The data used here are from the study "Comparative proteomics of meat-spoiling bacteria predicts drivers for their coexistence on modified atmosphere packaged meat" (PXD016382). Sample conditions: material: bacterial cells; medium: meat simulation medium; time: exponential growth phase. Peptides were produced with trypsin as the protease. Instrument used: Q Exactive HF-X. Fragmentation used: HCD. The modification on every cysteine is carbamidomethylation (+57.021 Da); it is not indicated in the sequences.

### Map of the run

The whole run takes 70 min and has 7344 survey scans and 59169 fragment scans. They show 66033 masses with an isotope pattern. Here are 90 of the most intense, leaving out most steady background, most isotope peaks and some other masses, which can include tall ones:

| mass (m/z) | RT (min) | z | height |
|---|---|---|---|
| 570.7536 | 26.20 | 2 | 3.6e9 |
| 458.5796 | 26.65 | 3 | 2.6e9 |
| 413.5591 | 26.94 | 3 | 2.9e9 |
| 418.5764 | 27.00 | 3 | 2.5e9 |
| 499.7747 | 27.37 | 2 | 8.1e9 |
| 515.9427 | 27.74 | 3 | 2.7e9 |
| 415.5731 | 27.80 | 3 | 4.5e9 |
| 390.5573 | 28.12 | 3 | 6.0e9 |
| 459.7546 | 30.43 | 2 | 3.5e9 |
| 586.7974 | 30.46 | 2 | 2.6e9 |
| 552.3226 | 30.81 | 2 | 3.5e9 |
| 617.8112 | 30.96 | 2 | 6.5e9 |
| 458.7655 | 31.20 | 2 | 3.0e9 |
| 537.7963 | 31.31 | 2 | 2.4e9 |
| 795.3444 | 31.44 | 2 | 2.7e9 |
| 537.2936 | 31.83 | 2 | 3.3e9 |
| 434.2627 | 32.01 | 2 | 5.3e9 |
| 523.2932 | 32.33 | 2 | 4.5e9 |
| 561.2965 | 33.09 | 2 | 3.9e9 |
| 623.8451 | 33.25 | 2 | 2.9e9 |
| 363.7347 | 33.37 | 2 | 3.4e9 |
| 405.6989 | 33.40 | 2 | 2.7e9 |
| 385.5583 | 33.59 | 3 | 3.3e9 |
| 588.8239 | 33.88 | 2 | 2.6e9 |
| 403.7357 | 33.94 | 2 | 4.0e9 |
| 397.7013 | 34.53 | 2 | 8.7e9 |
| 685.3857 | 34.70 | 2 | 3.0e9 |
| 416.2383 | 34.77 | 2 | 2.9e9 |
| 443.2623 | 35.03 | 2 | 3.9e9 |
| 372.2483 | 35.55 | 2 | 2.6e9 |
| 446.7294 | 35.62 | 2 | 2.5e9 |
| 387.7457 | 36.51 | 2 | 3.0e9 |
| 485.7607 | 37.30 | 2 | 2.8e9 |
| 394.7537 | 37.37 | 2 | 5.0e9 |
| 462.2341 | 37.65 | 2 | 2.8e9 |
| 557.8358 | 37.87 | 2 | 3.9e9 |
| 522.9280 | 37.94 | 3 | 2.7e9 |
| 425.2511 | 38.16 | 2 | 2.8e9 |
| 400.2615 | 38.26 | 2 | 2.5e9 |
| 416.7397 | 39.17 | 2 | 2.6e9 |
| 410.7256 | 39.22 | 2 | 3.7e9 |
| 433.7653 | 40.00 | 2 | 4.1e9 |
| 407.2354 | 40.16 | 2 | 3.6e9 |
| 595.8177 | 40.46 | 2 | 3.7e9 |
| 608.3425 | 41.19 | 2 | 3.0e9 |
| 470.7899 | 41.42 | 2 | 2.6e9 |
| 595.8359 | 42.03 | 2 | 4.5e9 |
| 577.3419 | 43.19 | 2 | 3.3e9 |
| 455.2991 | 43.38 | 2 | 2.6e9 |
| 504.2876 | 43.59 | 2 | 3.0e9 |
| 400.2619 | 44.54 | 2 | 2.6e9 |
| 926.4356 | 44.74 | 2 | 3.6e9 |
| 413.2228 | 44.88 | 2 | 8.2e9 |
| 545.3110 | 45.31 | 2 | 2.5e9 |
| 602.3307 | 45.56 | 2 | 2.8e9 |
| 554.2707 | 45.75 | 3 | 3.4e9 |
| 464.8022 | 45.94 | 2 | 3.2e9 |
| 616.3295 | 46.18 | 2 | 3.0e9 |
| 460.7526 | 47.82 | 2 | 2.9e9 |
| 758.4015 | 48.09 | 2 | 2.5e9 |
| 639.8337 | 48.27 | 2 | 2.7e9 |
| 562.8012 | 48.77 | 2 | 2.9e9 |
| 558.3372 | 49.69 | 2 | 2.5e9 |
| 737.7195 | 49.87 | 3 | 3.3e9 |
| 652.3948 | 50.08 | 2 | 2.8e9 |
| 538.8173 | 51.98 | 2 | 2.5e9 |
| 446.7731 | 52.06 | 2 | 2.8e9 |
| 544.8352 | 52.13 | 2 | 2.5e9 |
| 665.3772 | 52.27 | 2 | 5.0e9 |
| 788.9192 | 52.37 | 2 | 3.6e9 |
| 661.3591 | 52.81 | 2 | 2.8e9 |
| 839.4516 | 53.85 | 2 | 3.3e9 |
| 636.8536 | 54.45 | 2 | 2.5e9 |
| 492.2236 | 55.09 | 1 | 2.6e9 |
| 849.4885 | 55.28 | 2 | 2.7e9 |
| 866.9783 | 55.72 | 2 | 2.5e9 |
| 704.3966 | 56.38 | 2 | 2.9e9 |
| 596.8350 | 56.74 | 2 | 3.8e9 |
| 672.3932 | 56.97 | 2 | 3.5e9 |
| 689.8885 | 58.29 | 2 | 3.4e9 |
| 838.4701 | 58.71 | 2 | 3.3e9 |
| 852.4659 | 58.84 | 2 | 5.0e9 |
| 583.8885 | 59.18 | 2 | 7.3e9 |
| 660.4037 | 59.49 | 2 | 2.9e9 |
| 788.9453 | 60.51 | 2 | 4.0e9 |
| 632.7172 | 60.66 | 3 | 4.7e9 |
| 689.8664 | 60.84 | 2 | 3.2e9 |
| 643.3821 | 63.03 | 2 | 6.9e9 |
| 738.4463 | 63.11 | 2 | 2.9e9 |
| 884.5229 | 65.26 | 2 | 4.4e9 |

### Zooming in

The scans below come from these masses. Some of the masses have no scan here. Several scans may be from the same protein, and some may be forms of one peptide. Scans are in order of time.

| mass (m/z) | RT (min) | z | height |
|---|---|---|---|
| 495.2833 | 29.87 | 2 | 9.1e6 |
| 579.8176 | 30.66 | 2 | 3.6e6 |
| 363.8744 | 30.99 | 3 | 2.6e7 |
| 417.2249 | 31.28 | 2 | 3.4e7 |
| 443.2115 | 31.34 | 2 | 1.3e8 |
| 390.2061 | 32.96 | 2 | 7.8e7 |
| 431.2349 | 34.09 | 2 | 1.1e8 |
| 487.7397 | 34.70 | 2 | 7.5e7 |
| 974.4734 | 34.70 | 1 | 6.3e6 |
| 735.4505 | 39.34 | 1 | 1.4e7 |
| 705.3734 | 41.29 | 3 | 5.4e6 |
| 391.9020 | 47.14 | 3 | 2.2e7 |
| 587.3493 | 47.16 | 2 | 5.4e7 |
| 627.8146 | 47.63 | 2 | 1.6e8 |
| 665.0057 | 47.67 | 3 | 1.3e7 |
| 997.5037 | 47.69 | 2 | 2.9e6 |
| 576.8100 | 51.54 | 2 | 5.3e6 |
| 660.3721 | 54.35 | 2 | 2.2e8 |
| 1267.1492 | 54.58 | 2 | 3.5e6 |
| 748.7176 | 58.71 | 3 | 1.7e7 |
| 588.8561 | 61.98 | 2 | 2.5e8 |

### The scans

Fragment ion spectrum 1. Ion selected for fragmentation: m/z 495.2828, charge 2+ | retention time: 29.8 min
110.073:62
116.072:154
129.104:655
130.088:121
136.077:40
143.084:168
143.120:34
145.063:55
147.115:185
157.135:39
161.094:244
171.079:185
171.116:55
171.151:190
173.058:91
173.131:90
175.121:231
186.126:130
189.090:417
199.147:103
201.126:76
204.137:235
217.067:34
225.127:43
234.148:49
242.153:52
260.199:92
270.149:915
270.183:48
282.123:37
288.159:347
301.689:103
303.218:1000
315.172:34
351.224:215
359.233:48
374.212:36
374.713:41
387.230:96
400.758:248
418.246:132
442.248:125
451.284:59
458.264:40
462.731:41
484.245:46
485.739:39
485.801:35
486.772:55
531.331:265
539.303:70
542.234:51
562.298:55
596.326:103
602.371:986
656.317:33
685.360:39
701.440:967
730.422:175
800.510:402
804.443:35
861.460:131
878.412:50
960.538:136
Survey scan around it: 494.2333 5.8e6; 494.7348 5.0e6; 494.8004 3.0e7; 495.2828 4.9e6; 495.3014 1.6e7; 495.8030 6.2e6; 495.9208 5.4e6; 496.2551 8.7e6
Top hit: KMGVNAELK (confidence 90%)
Peak annotations:
- y1-NH3, 130.088
- y1, 147.115
- y2, 260.199
- precursor-NH3++, 486.772
- y7, 730.422
- y8, 861.460

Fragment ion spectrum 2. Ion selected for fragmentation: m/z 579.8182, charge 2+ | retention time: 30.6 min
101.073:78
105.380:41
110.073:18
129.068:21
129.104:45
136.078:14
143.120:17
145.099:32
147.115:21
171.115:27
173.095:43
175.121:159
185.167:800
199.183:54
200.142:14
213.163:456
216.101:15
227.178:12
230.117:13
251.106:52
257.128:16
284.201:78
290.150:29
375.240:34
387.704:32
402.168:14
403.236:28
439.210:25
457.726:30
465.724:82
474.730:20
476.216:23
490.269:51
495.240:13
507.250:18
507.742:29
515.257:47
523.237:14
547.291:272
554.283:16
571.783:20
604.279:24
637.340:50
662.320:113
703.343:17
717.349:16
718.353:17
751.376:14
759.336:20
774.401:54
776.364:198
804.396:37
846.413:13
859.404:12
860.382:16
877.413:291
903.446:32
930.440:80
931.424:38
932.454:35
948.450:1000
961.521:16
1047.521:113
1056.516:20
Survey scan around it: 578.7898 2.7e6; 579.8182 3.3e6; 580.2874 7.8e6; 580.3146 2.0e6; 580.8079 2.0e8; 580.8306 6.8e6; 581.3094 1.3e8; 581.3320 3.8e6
Top hit: LIQTVQGEDR (confidence 90%)
Peak annotations:
- Q immonium, 101.073
- y1, 175.121
- a2, 199.183
- b2, 227.178
- y2, 290.150
- y3-NH3, 402.168
- y8-H2O++, 457.726
- y4, 476.216
- y5, 604.279
- y6, 703.343
- y7, 804.396
- y8, 932.454
Probably mixed in: IVATNDGSLDR, 2+, precursor 580.81. Ions: b2 213.163, b3 284.201, y3 403.236, y4 490.269, y5 547.291, y6 662.320, y7 776.364, y8 877.413, y9 948.450, y10 1047.521

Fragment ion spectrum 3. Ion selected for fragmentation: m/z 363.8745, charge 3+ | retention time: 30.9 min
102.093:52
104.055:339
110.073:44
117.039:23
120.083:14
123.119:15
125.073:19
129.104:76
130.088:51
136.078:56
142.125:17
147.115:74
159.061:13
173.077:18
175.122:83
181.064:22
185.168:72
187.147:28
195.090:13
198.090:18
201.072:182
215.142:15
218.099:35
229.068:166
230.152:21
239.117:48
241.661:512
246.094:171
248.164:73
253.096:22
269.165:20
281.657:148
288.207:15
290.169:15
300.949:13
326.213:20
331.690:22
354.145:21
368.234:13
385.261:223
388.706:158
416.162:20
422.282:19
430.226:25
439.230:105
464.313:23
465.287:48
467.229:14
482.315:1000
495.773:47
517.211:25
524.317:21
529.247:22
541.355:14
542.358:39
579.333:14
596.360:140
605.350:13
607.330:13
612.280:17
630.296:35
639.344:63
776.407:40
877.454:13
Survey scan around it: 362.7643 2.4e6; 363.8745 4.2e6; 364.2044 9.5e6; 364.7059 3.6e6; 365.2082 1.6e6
Top hit: VLTHDYITK (confidence 99%)
Peak annotations:
- H immonium, 110.073
- y1-H2O, 129.104
- y1-NH3, 130.088
- Y immonium, 136.078
- y1, 147.115
- a2, 185.168
- y2-H2O, 230.152
- y2, 248.164
- y6++, 388.706
- y7-H2O++, 430.226
- y7++, 439.230
- y8++, 495.773
- y4, 524.317
- y5, 639.344
- y6, 776.407
- y7, 877.454

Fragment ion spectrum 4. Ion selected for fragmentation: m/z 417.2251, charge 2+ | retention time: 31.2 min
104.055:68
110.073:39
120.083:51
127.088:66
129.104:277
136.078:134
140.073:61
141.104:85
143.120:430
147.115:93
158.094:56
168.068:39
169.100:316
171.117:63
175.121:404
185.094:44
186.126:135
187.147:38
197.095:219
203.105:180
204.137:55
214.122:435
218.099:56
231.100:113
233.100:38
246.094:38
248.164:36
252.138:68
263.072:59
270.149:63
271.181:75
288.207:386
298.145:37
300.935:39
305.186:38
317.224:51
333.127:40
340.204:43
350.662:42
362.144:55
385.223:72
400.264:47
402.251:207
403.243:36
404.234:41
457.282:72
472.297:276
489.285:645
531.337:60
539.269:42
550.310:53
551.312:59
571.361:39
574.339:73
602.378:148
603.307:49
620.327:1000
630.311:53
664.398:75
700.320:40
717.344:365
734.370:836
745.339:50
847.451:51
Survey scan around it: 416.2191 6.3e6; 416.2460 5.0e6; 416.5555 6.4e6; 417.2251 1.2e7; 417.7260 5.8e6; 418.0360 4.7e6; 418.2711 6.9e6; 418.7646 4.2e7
Top hit: VNMSNIR (confidence 99%)
Peak annotations:
- M immonium, 104.055
- y1-NH3, 158.094
- y1, 175.121
- a2, 186.126
- b2-NH3, 197.095
- b2, 214.122
- int NM-CO, 218.099
- int NM, 246.094
- y2-NH3, 271.181
- y2, 288.207
- int NMS, 333.127
- y3-NH3, 385.223
- y3, 402.251
- y4, 489.285
- y5, 620.327
- y6-NH3, 717.344
- y6, 734.370

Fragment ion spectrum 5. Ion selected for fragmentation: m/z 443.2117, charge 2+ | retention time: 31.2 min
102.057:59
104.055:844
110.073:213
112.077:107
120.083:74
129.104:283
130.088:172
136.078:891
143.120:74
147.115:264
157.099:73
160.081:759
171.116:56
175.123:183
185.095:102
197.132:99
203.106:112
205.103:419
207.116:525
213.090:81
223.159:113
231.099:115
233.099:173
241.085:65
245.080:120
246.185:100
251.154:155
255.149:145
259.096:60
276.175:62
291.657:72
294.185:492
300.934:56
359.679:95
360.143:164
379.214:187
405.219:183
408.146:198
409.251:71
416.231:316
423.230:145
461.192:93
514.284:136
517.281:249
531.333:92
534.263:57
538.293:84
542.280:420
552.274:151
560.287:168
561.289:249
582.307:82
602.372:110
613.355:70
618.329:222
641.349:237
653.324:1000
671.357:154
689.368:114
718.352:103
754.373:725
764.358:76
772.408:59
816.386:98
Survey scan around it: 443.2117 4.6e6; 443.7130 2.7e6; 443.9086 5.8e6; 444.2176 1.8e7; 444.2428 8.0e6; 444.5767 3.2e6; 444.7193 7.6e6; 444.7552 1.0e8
Top hit: MTTEEFK (confidence 99%)
Peak annotations:
- E immonium, 102.057
- M immonium, 104.055
- F immonium, 120.083
- y1-H2O, 129.104
- y1-NH3, 130.088
- y1, 147.115
- a2, 205.103
- b2, 233.099
- y2-H2O, 276.175
- y2, 294.185
- int TEE, 360.143
- y3-H2O, 405.219
- y3, 423.230
- int TTEE, 461.192
- y4-H2O, 534.263
- y4, 552.274
- y5, 653.324
- y6, 754.373
Probably mixed in: HLGAYVATTGSPR, 3+, precursor 443.91. Ions: y1 175.123, b2 251.154, b4 379.214, y4 416.231, y5 517.281, b5 542.280, y6 618.329, b6 641.349, y7 689.368

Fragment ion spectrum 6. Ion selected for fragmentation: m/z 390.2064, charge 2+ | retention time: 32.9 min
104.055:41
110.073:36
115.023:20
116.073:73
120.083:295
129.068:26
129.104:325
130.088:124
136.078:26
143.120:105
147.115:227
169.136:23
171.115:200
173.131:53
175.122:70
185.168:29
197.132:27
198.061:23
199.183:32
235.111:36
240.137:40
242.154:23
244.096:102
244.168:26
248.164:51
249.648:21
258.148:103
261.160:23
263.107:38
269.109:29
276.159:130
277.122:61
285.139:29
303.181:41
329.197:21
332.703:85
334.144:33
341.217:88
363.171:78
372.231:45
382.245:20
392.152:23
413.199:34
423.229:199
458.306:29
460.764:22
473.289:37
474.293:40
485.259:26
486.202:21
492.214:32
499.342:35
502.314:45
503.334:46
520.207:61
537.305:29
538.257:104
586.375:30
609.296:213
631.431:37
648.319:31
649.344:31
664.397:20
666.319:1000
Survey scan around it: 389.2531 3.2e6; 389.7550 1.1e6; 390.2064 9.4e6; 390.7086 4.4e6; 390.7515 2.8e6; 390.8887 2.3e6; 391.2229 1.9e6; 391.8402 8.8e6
Top hit: LGADFEK (confidence 99%)
Peak annotations:
- F immonium, 120.083
- int GA, 129.068
- y1-H2O, 129.104
- y1-NH3, 130.088
- a2, 143.120
- y1, 147.115
- b2, 171.115
- int DF-CO, 235.111
- b3, 242.154
- int GAD, 244.096
- y2-H2O, 258.148
- int DF, 263.107
- y2, 276.159
- int FE, 277.122
- int ADF, 334.144
- int DFE, 392.152
- y3, 423.229
- y4, 538.257
- y5, 609.296
- y6, 666.319

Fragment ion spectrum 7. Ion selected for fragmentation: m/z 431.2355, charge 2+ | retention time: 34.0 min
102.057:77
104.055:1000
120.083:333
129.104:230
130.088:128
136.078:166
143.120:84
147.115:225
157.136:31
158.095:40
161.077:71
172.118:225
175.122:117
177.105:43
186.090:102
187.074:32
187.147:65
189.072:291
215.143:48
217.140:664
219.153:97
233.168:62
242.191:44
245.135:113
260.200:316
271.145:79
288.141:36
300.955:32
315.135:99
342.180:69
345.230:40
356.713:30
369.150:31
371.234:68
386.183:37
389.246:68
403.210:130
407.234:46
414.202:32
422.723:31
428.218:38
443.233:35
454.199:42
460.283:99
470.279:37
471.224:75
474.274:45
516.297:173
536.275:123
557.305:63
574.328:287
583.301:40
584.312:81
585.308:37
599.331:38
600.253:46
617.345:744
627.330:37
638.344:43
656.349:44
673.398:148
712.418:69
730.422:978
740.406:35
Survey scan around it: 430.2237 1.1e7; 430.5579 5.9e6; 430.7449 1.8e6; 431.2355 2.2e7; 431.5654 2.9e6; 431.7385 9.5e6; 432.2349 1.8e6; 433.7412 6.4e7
Against scan 1, this peptide measures about 128.09 Da lighter. The peaks in common include scan 1's y1, y2 and y7.
Top hit: MGVNAELK (confidence 99%)
Peak annotations:
- E immonium, 102.057
- M immonium, 104.055
- y1-H2O, 129.104
- y1-NH3, 130.088
- y1, 147.115
- int NA-CO, 158.095
- a2, 161.077
- int NA, 186.090
- b2, 189.072
- y2-H2O, 242.191
- y2, 260.200
- int GVN, 271.145
- b3, 288.141
- int NAE, 315.135
- int GVNA, 342.180
- y3-H2O, 371.234
- y3, 389.246
- int VNAE, 414.202
- precursor-NH3++, 422.723
- int NAEL, 428.218
- y4, 460.283
- y5-NH3, 557.305
- y5, 574.328
- y6, 673.398
- y7, 730.422

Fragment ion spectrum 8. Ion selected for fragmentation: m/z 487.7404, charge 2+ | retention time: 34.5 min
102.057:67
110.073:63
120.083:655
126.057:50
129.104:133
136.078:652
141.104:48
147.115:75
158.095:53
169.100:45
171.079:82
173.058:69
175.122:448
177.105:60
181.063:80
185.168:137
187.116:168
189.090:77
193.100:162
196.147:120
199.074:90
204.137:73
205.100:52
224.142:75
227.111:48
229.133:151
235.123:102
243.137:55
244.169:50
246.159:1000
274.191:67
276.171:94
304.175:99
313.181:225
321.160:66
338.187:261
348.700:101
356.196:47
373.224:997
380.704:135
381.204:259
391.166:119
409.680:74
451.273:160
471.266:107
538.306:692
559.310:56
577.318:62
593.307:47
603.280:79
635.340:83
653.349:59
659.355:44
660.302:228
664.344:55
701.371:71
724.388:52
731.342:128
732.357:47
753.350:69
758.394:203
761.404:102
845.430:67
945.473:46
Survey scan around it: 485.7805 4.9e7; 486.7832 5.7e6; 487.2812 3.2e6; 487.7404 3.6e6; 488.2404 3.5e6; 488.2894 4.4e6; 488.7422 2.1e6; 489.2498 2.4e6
Top hit: ESGYSIYR (confidence 99%)
Peak annotations:
- a1, 102.057
- Y immonium, 136.078
- y1-NH3, 158.095
- y1, 175.122
- a2, 189.090
- b2-H2O, 199.074
- y2-NH3, 321.160
- y2, 338.187
- y3, 451.273
- y4, 538.306
- y5, 701.371
- y6, 758.394
- y7, 845.430

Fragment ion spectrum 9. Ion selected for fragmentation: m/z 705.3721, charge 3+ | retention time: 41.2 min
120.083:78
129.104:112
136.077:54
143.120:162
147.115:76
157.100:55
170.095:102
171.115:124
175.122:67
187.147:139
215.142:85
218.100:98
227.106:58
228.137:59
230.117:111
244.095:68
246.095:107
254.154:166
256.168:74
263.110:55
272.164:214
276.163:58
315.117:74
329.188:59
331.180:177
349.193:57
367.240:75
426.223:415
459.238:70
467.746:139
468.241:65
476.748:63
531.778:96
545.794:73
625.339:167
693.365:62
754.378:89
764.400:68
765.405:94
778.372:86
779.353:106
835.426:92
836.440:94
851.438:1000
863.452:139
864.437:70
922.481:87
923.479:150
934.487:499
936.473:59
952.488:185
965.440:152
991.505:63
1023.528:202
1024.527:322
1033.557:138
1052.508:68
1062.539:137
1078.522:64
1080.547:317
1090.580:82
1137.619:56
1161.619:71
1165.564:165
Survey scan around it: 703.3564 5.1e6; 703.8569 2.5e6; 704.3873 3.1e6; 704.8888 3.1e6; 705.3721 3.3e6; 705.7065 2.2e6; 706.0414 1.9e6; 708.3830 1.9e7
Top hit: IESAYEKGIAVEDLQSAYK (confidence 45%)
Peak annotations:
- Y immonium, 136.077
- y1, 147.115
- a2, 215.142
- y4, 468.241
- b10++, 531.778
- y17++, 936.473
- b9, 991.505
- y9, 1052.508
- b10, 1062.539
- b11, 1161.619

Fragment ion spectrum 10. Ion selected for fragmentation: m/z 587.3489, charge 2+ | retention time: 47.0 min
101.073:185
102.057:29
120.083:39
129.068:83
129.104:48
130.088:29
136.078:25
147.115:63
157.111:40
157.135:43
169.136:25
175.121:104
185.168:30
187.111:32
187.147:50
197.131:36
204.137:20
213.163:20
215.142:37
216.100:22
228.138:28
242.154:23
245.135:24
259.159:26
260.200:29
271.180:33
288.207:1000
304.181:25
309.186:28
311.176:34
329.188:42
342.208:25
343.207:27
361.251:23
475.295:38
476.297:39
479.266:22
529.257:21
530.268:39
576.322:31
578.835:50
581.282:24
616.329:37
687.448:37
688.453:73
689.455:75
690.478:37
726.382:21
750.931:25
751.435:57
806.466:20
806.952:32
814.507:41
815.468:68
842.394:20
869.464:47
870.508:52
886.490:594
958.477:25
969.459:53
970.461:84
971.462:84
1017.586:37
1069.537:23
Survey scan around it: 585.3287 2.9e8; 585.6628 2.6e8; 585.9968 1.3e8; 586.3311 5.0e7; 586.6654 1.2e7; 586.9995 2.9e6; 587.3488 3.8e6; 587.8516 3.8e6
Top hit: RFPIGSIDIR (confidence 90%)
Peak annotations:
- F immonium, 120.083
- y1-H2O, 157.111
- y1, 175.121
- y2-NH3, 271.180
- y2, 288.207
- b2, 304.181
- int IDI, 342.208
- precursor-NH3++, 578.835
- b8-NH3, 869.464
- y8, 870.508
- b8, 886.490
- y9, 1017.586

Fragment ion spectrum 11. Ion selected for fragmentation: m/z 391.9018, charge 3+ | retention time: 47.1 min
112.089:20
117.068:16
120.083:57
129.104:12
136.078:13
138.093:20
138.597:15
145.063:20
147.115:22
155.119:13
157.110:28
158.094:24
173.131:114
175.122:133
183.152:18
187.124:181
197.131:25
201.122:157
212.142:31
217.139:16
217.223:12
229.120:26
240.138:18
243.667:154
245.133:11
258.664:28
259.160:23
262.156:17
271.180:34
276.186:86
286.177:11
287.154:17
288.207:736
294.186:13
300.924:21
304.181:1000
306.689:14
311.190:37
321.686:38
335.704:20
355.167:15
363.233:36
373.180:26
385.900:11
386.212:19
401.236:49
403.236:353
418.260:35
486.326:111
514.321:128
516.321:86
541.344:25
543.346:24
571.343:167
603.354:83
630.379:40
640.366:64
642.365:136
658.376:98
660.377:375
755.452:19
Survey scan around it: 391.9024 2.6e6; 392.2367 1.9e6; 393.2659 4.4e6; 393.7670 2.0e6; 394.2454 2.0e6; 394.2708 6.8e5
Same neutral mass as scan 10, in a different charge state and at about the same time. Recurring here: that scan's b2, y1 and y2.
Top hit: RFPIGSIDIR (confidence 99%)
Peak annotations:
- R-NH3 immonium, 112.089
- int GS-CO, 117.068
- F immonium, 120.083
- int GS, 145.063
- y1-H2O, 157.110
- y1-NH3, 158.094
- y1, 175.122
- b3++, 201.122
- int FP-CO, 217.139
- int ID, 229.120
- int FP, 245.133
- y4++, 258.664
- y2-NH3, 271.180
- a2, 276.186
- b5++, 286.177
- b2-NH3, 287.154
- y2, 288.207
- b2, 304.181
- y6-H2O++, 321.686
- int GSID, 373.180
- precursor-H2O+++, 385.900
- y3-NH3, 386.212
- b3, 401.236
- y3, 403.236
- a4, 486.326
- b4, 514.321
- y4, 516.321
- a5, 543.346
- b5, 571.343
- y5, 603.354
- a6, 630.379
- b6-H2O, 640.366
- y6-H2O, 642.365
- b6, 658.376
- y6, 660.377
- y7-H2O, 755.452

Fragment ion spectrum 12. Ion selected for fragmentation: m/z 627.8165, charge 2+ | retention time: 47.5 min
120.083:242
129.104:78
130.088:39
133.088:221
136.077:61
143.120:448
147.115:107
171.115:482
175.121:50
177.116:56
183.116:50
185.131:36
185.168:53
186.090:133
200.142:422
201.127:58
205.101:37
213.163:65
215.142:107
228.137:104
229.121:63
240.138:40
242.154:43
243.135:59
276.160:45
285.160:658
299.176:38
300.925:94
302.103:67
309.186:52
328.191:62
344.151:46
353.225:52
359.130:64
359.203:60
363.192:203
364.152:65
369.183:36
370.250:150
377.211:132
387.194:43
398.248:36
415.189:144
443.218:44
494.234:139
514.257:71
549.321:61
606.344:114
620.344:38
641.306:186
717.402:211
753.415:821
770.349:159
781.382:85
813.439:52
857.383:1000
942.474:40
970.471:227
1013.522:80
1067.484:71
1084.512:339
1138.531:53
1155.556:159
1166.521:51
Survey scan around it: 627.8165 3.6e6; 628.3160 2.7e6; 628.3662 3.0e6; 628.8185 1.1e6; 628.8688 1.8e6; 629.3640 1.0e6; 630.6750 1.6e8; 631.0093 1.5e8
Top hit: VANISEFMSEK (confidence 99%)
Peak annotations:
- F immonium, 120.083
- y1-H2O, 129.104
- y1-NH3, 130.088
- a2, 143.120
- y1, 147.115
- b2, 171.115
- int IS-H2O, 183.116
- int AN, 186.090
- int NI-CO, 200.142
- int IS, 201.127
- int NI, 228.137
- y2, 276.160
- b3, 285.160
- int ANI, 299.176
- y3, 363.192
- a4, 370.250
- b4, 398.248
- y4, 494.234
- y5, 641.306
- y6, 770.349
- y7, 857.383
- y8, 970.471
- y9-NH3, 1067.484
- y9, 1084.512
- y10-NH3, 1138.531
- y10, 1155.556

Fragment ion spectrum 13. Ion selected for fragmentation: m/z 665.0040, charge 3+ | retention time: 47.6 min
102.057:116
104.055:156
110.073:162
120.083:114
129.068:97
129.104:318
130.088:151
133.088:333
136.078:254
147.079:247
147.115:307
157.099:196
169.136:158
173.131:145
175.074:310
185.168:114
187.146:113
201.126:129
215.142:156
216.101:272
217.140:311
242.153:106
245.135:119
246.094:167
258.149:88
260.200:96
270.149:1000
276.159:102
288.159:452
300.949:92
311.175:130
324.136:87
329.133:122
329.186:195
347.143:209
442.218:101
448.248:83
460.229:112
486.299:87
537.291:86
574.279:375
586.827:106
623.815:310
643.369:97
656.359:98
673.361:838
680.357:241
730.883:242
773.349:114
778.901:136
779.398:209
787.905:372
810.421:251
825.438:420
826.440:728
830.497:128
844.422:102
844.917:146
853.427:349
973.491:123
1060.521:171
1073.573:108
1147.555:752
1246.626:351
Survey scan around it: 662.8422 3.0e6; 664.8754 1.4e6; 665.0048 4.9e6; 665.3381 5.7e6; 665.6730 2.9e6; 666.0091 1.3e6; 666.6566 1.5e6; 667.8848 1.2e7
Top hit: SSIMNTLVSSYHPQTAEK (confidence 99%)
Peak annotations:
- E immonium, 102.057
- M immonium, 104.055
- H immonium, 110.073
- y1-H2O, 129.104
- y1-NH3, 130.088
- Y immonium, 136.078
- a2, 147.079
- y1, 147.115
- int SI-CO, 173.131
- b2, 175.074
- int TL-CO, 187.146
- int SI, 201.126
- int TL, 215.142
- int NT, 216.101
- int IM-CO, 217.140
- int IM, 245.135
- int MN, 246.094
- y2-H2O, 258.149
- b3-H2O, 270.149
- y2, 276.159
- b3, 288.159
- int MNT-H2O, 329.133
- y3-H2O, 329.186
- int MNT, 347.143
- y4, 448.248
- int IMNT, 460.229
- y10++, 574.279
- y11++, 623.815
- y6, 673.361
- y12++, 680.357
- y13++, 730.883
- y14-H2O++, 778.901
- y14-NH3++, 779.398
- y14++, 787.905
- y7, 810.421
- y15-H2O++, 844.422
- y15-NH3++, 844.917
- y15++, 853.427
- y8, 973.491
- y9, 1060.521
- y10, 1147.555
- y11, 1246.626

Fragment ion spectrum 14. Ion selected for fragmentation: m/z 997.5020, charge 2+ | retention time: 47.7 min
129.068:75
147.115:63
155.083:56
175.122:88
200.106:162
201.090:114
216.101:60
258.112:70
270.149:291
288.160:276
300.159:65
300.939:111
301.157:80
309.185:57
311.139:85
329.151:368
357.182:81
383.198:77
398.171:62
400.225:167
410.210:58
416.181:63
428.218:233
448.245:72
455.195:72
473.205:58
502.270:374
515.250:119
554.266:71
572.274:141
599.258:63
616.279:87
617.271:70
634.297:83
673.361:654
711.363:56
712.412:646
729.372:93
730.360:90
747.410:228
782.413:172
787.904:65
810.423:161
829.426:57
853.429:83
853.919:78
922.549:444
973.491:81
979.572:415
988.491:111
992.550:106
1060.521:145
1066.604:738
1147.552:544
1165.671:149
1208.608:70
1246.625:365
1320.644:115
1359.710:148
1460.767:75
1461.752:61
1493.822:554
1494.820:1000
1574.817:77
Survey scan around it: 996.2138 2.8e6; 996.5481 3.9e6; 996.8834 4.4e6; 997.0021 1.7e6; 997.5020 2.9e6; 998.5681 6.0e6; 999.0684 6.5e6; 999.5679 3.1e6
Top hit: SSIMNTLVSSYHPQTAEK via the M+1 peak (confidence 99%)
Peak annotations:
- y1, 147.115
- b3-H2O, 270.149
- b3, 288.160
- int QTA, 301.157
- y4, 448.245
- b6-H2O, 616.279
- b6-NH3, 617.271
- b6, 634.297
- y6, 673.361
- b7-H2O, 729.372
- b7-NH3, 730.360
- y14++, 787.904
- y7, 810.423
- b8-NH3, 829.426
- y15++, 853.429
- y8, 973.491
- precursor-NH3++, 988.491
- y9, 1060.521
- y10, 1147.552
- y11, 1246.625
- b12, 1320.644
- y12, 1359.710
- y13, 1460.767
- y14, 1574.817

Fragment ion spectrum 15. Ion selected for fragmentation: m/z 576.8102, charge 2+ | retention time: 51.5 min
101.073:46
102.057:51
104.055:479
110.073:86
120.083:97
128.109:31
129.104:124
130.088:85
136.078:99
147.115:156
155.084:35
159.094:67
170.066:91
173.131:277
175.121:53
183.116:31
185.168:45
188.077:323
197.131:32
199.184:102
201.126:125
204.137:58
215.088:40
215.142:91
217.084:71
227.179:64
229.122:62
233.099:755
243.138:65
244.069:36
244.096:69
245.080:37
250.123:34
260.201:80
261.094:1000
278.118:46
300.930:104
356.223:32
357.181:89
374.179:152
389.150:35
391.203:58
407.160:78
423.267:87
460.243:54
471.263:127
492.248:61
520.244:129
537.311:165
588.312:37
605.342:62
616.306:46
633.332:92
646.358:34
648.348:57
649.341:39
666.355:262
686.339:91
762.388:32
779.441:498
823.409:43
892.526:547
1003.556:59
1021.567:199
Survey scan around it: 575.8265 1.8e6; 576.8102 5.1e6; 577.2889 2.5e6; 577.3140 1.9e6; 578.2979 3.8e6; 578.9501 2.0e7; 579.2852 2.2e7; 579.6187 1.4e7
Top hit: MEILENYIK (confidence 99%)
Peak annotations:
- E immonium, 102.057
- M immonium, 104.055
- y1-H2O, 129.104
- y1-NH3, 130.088
- Y immonium, 136.078
- y1, 147.115
- int IL-CO, 199.184
- int EI-CO, 215.142
- int IL, 227.179
- a2, 233.099
- int EI, 243.138
- int EN, 244.096
- int NY-CO, 250.123
- y2, 260.201
- b2, 261.094
- int NY, 278.118
- int EIL, 356.223
- int LEN, 357.181
- b3, 374.179
- int ENY-H2O, 389.150
- int NYI, 391.203
- int ENY, 407.160
- y3, 423.267
- int LENY, 520.244
- y4, 537.311
- a5, 588.312
- b5, 616.306
- y5-H2O, 648.348
- y5, 666.355
- y6, 779.441
- y7, 892.526
- y8-H2O, 1003.556
- y8, 1021.567

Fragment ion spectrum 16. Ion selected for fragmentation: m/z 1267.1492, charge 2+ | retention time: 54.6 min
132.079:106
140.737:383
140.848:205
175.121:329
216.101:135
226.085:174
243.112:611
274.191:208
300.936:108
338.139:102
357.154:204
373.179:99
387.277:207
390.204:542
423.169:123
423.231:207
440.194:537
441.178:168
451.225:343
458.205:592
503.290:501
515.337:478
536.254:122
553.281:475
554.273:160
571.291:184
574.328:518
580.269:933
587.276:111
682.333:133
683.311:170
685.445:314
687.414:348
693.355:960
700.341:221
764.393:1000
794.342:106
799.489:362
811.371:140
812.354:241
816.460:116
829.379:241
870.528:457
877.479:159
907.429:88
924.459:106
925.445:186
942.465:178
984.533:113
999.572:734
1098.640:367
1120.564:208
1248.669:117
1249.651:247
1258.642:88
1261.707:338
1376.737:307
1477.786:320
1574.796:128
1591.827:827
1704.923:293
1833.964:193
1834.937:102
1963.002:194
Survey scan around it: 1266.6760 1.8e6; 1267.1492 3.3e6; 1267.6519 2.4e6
Top hit: NQNTIEEINTDYVEANGIQIVR (confidence 99%)
Peak annotations:
- y1, 175.121
- int NT, 216.101
- b2-NH3, 226.085
- b2, 243.112
- y2, 274.191
- b3, 357.154
- y3, 387.277
- b4-H2O, 440.194
- b4-NH3, 441.178
- b4, 458.205
- y4, 515.337
- b5-H2O, 553.281
- b5, 571.291
- b6-NH3, 683.311
- y6, 685.445
- b6, 700.341
- y7, 799.489
- b7-H2O, 811.371
- b7-NH3, 812.354
- b7, 829.379
- y8, 870.528
- b8-H2O, 924.459
- b8-NH3, 925.445
- b8, 942.465
- y9, 999.572
- y10, 1098.640
- precursor-NH3++, 1258.642
- y11, 1261.707
- y12, 1376.737
- y13, 1477.786
- y14-NH3, 1574.796
- y14, 1591.827
- y15, 1704.923
- y16, 1833.964
- y17, 1963.002

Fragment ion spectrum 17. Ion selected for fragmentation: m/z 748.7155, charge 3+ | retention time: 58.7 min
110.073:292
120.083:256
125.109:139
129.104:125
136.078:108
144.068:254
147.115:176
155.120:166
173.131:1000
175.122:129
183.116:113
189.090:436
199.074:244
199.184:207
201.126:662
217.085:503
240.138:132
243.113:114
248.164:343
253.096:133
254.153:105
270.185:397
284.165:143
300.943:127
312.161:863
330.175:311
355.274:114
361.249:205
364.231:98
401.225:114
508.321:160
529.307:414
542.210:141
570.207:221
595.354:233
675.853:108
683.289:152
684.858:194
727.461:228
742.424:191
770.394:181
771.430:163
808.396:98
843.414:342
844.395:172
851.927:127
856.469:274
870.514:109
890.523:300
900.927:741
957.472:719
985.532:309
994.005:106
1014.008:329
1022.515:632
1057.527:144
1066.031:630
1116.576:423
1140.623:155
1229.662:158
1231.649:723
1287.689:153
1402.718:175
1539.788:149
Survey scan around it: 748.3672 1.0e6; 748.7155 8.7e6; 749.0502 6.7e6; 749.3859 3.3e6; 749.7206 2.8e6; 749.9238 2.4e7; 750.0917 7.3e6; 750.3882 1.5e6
Top hit: LSGGGAVYHDFGNLNFSFLTK (confidence 99%)
Peak annotations:
- H immonium, 110.073
- F immonium, 120.083
- y1-H2O, 129.104
- Y immonium, 136.078
- y1, 147.115
- a2, 173.131
- b2-H2O, 183.116
- b2, 201.126
- b3-H2O, 240.138
- int GGGA, 243.113
- y2, 248.164
- y3, 361.249
- y4, 508.321
- y5, 595.354
- y6, 742.424
- y13++, 770.394
- y14-NH3++, 843.414
- y14++, 851.927
- y7, 856.469
- y18++, 994.005
- y19-NH3++, 1014.008
- y19++, 1022.515
- y20-NH3++, 1057.527
- y20++, 1066.031
- y10, 1140.623
- y11, 1287.689
- y12, 1402.718
- y13, 1539.788

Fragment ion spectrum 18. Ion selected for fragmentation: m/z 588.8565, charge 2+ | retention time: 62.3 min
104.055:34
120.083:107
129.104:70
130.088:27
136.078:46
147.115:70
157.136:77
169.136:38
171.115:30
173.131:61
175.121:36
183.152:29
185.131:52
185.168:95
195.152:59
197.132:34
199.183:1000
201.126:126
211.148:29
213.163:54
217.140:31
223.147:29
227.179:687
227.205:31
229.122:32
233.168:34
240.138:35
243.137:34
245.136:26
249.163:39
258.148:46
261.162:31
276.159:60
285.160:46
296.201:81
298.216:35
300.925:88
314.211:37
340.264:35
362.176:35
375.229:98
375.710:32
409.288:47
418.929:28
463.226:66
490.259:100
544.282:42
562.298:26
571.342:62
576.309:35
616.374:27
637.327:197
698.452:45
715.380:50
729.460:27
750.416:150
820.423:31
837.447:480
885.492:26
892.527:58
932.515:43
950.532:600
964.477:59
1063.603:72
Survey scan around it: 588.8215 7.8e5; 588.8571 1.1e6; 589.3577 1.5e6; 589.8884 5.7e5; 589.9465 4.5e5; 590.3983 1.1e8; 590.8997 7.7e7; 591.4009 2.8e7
Top hit: LLLSIFDVEK (confidence 99%)
Peak annotations:
- F immonium, 120.083
- y1-H2O, 129.104
- y1-NH3, 130.088
- y1, 147.115
- int LS-CO, 173.131
- a2, 199.183
- int LS, 201.126
- b2, 227.179
- int VE, 229.122
- int IF-CO, 233.168
- y2-H2O, 258.148
- int IF, 261.162
- y2, 276.159
- int LLS-H2O, 296.201
- int LLS, 314.211
- b3, 340.264
- int FDV, 362.176
- y3, 375.229
- y6++, 375.710
- b4-H2O, 409.288
- int SIFD, 463.226
- y4, 490.259
- y5, 637.327
- y6, 750.416
- y7-NH3, 820.423
- y7, 837.447
- y8-H2O, 932.515
- y8, 950.532

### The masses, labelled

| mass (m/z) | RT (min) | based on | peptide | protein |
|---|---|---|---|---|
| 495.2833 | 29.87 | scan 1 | KMGVNAELK | lplJ |
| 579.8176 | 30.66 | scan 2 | LIQTVQGEDR | Beta-lactamase-related domain-containing protein (A0A1D2LFV7) |
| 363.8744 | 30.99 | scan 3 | VLTHDYITK | kdpE |
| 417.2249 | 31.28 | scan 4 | VNMSNIR | kdpE |
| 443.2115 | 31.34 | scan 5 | MTTEEFK | lplJ |
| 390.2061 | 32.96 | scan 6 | LGADFEK | Uncharacterized protein (A0A1D2K4H5) |
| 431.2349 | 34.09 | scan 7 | MGVNAELK | lplJ |
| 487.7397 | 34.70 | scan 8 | ESGYSIYR | Uncharacterized protein (A0A1D2K4H5) |
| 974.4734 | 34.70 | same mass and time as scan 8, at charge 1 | ESGYSIYR | Uncharacterized protein (A0A1D2K4H5) |
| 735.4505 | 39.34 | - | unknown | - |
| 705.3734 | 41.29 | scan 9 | IESAYEKGIAVEDLQSAYK (only a guess) | Uncharacterized protein (A0A1D2K4H5), if the peptide is right |
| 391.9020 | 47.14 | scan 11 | RFPIGSIDIR | lplJ |
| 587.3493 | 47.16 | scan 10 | RFPIGSIDIR | lplJ |
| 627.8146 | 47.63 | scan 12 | VANISEFMSEK | lplJ |
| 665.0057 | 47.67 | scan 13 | SSIMNTLVSSYHPQTAEK | hflX |
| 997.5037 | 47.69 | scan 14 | SSIMNTLVSSYHPQTAEK via the M+1 peak | hflX |
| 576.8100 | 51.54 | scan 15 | MEILENYIK | Beta-lactamase-related domain-containing protein (A0A1D2LFV7) |
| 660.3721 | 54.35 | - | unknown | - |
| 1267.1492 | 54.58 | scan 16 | NQNTIEEINTDYVEANGIQIVR | lplJ |
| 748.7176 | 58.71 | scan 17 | LSGGGAVYHDFGNLNFSFLTK | lplJ |
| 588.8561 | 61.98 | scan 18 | LLLSIFDVEK | lplJ |

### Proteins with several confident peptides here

- Scans 1, 5, 7, 10, 11, 12, 16, 17 and 18: 8 peptides of lipoate--protein ligase (lplJ, A0A1D2LUD1). These scans cover residues 47-68, 70-90, 112-120, 182-199, 202-211 and 256-265 of its 331 residues.
- Scans 2 and 15: 2 peptides of Beta-lactamase-related domain-containing protein (CNY62_10170, A0A1D2LFV7). These scans cover residues 1-9 and 253-262 of its 332 residues.
- Scans 3 and 4: 2 peptides of DNA-binding response regulator in two-component regulatory system with KdpD (kdpE, A0A2X0QFK5). These scans cover residues 171-179 and 194-200 of its 228 residues.
- Scans 6 and 8: 2 peptides of Uncharacterized protein (BTBSAS_30072, A0A1D2K4H5). These scans cover residues 60-74 of its 89 residues. Scan 9 may belong here too.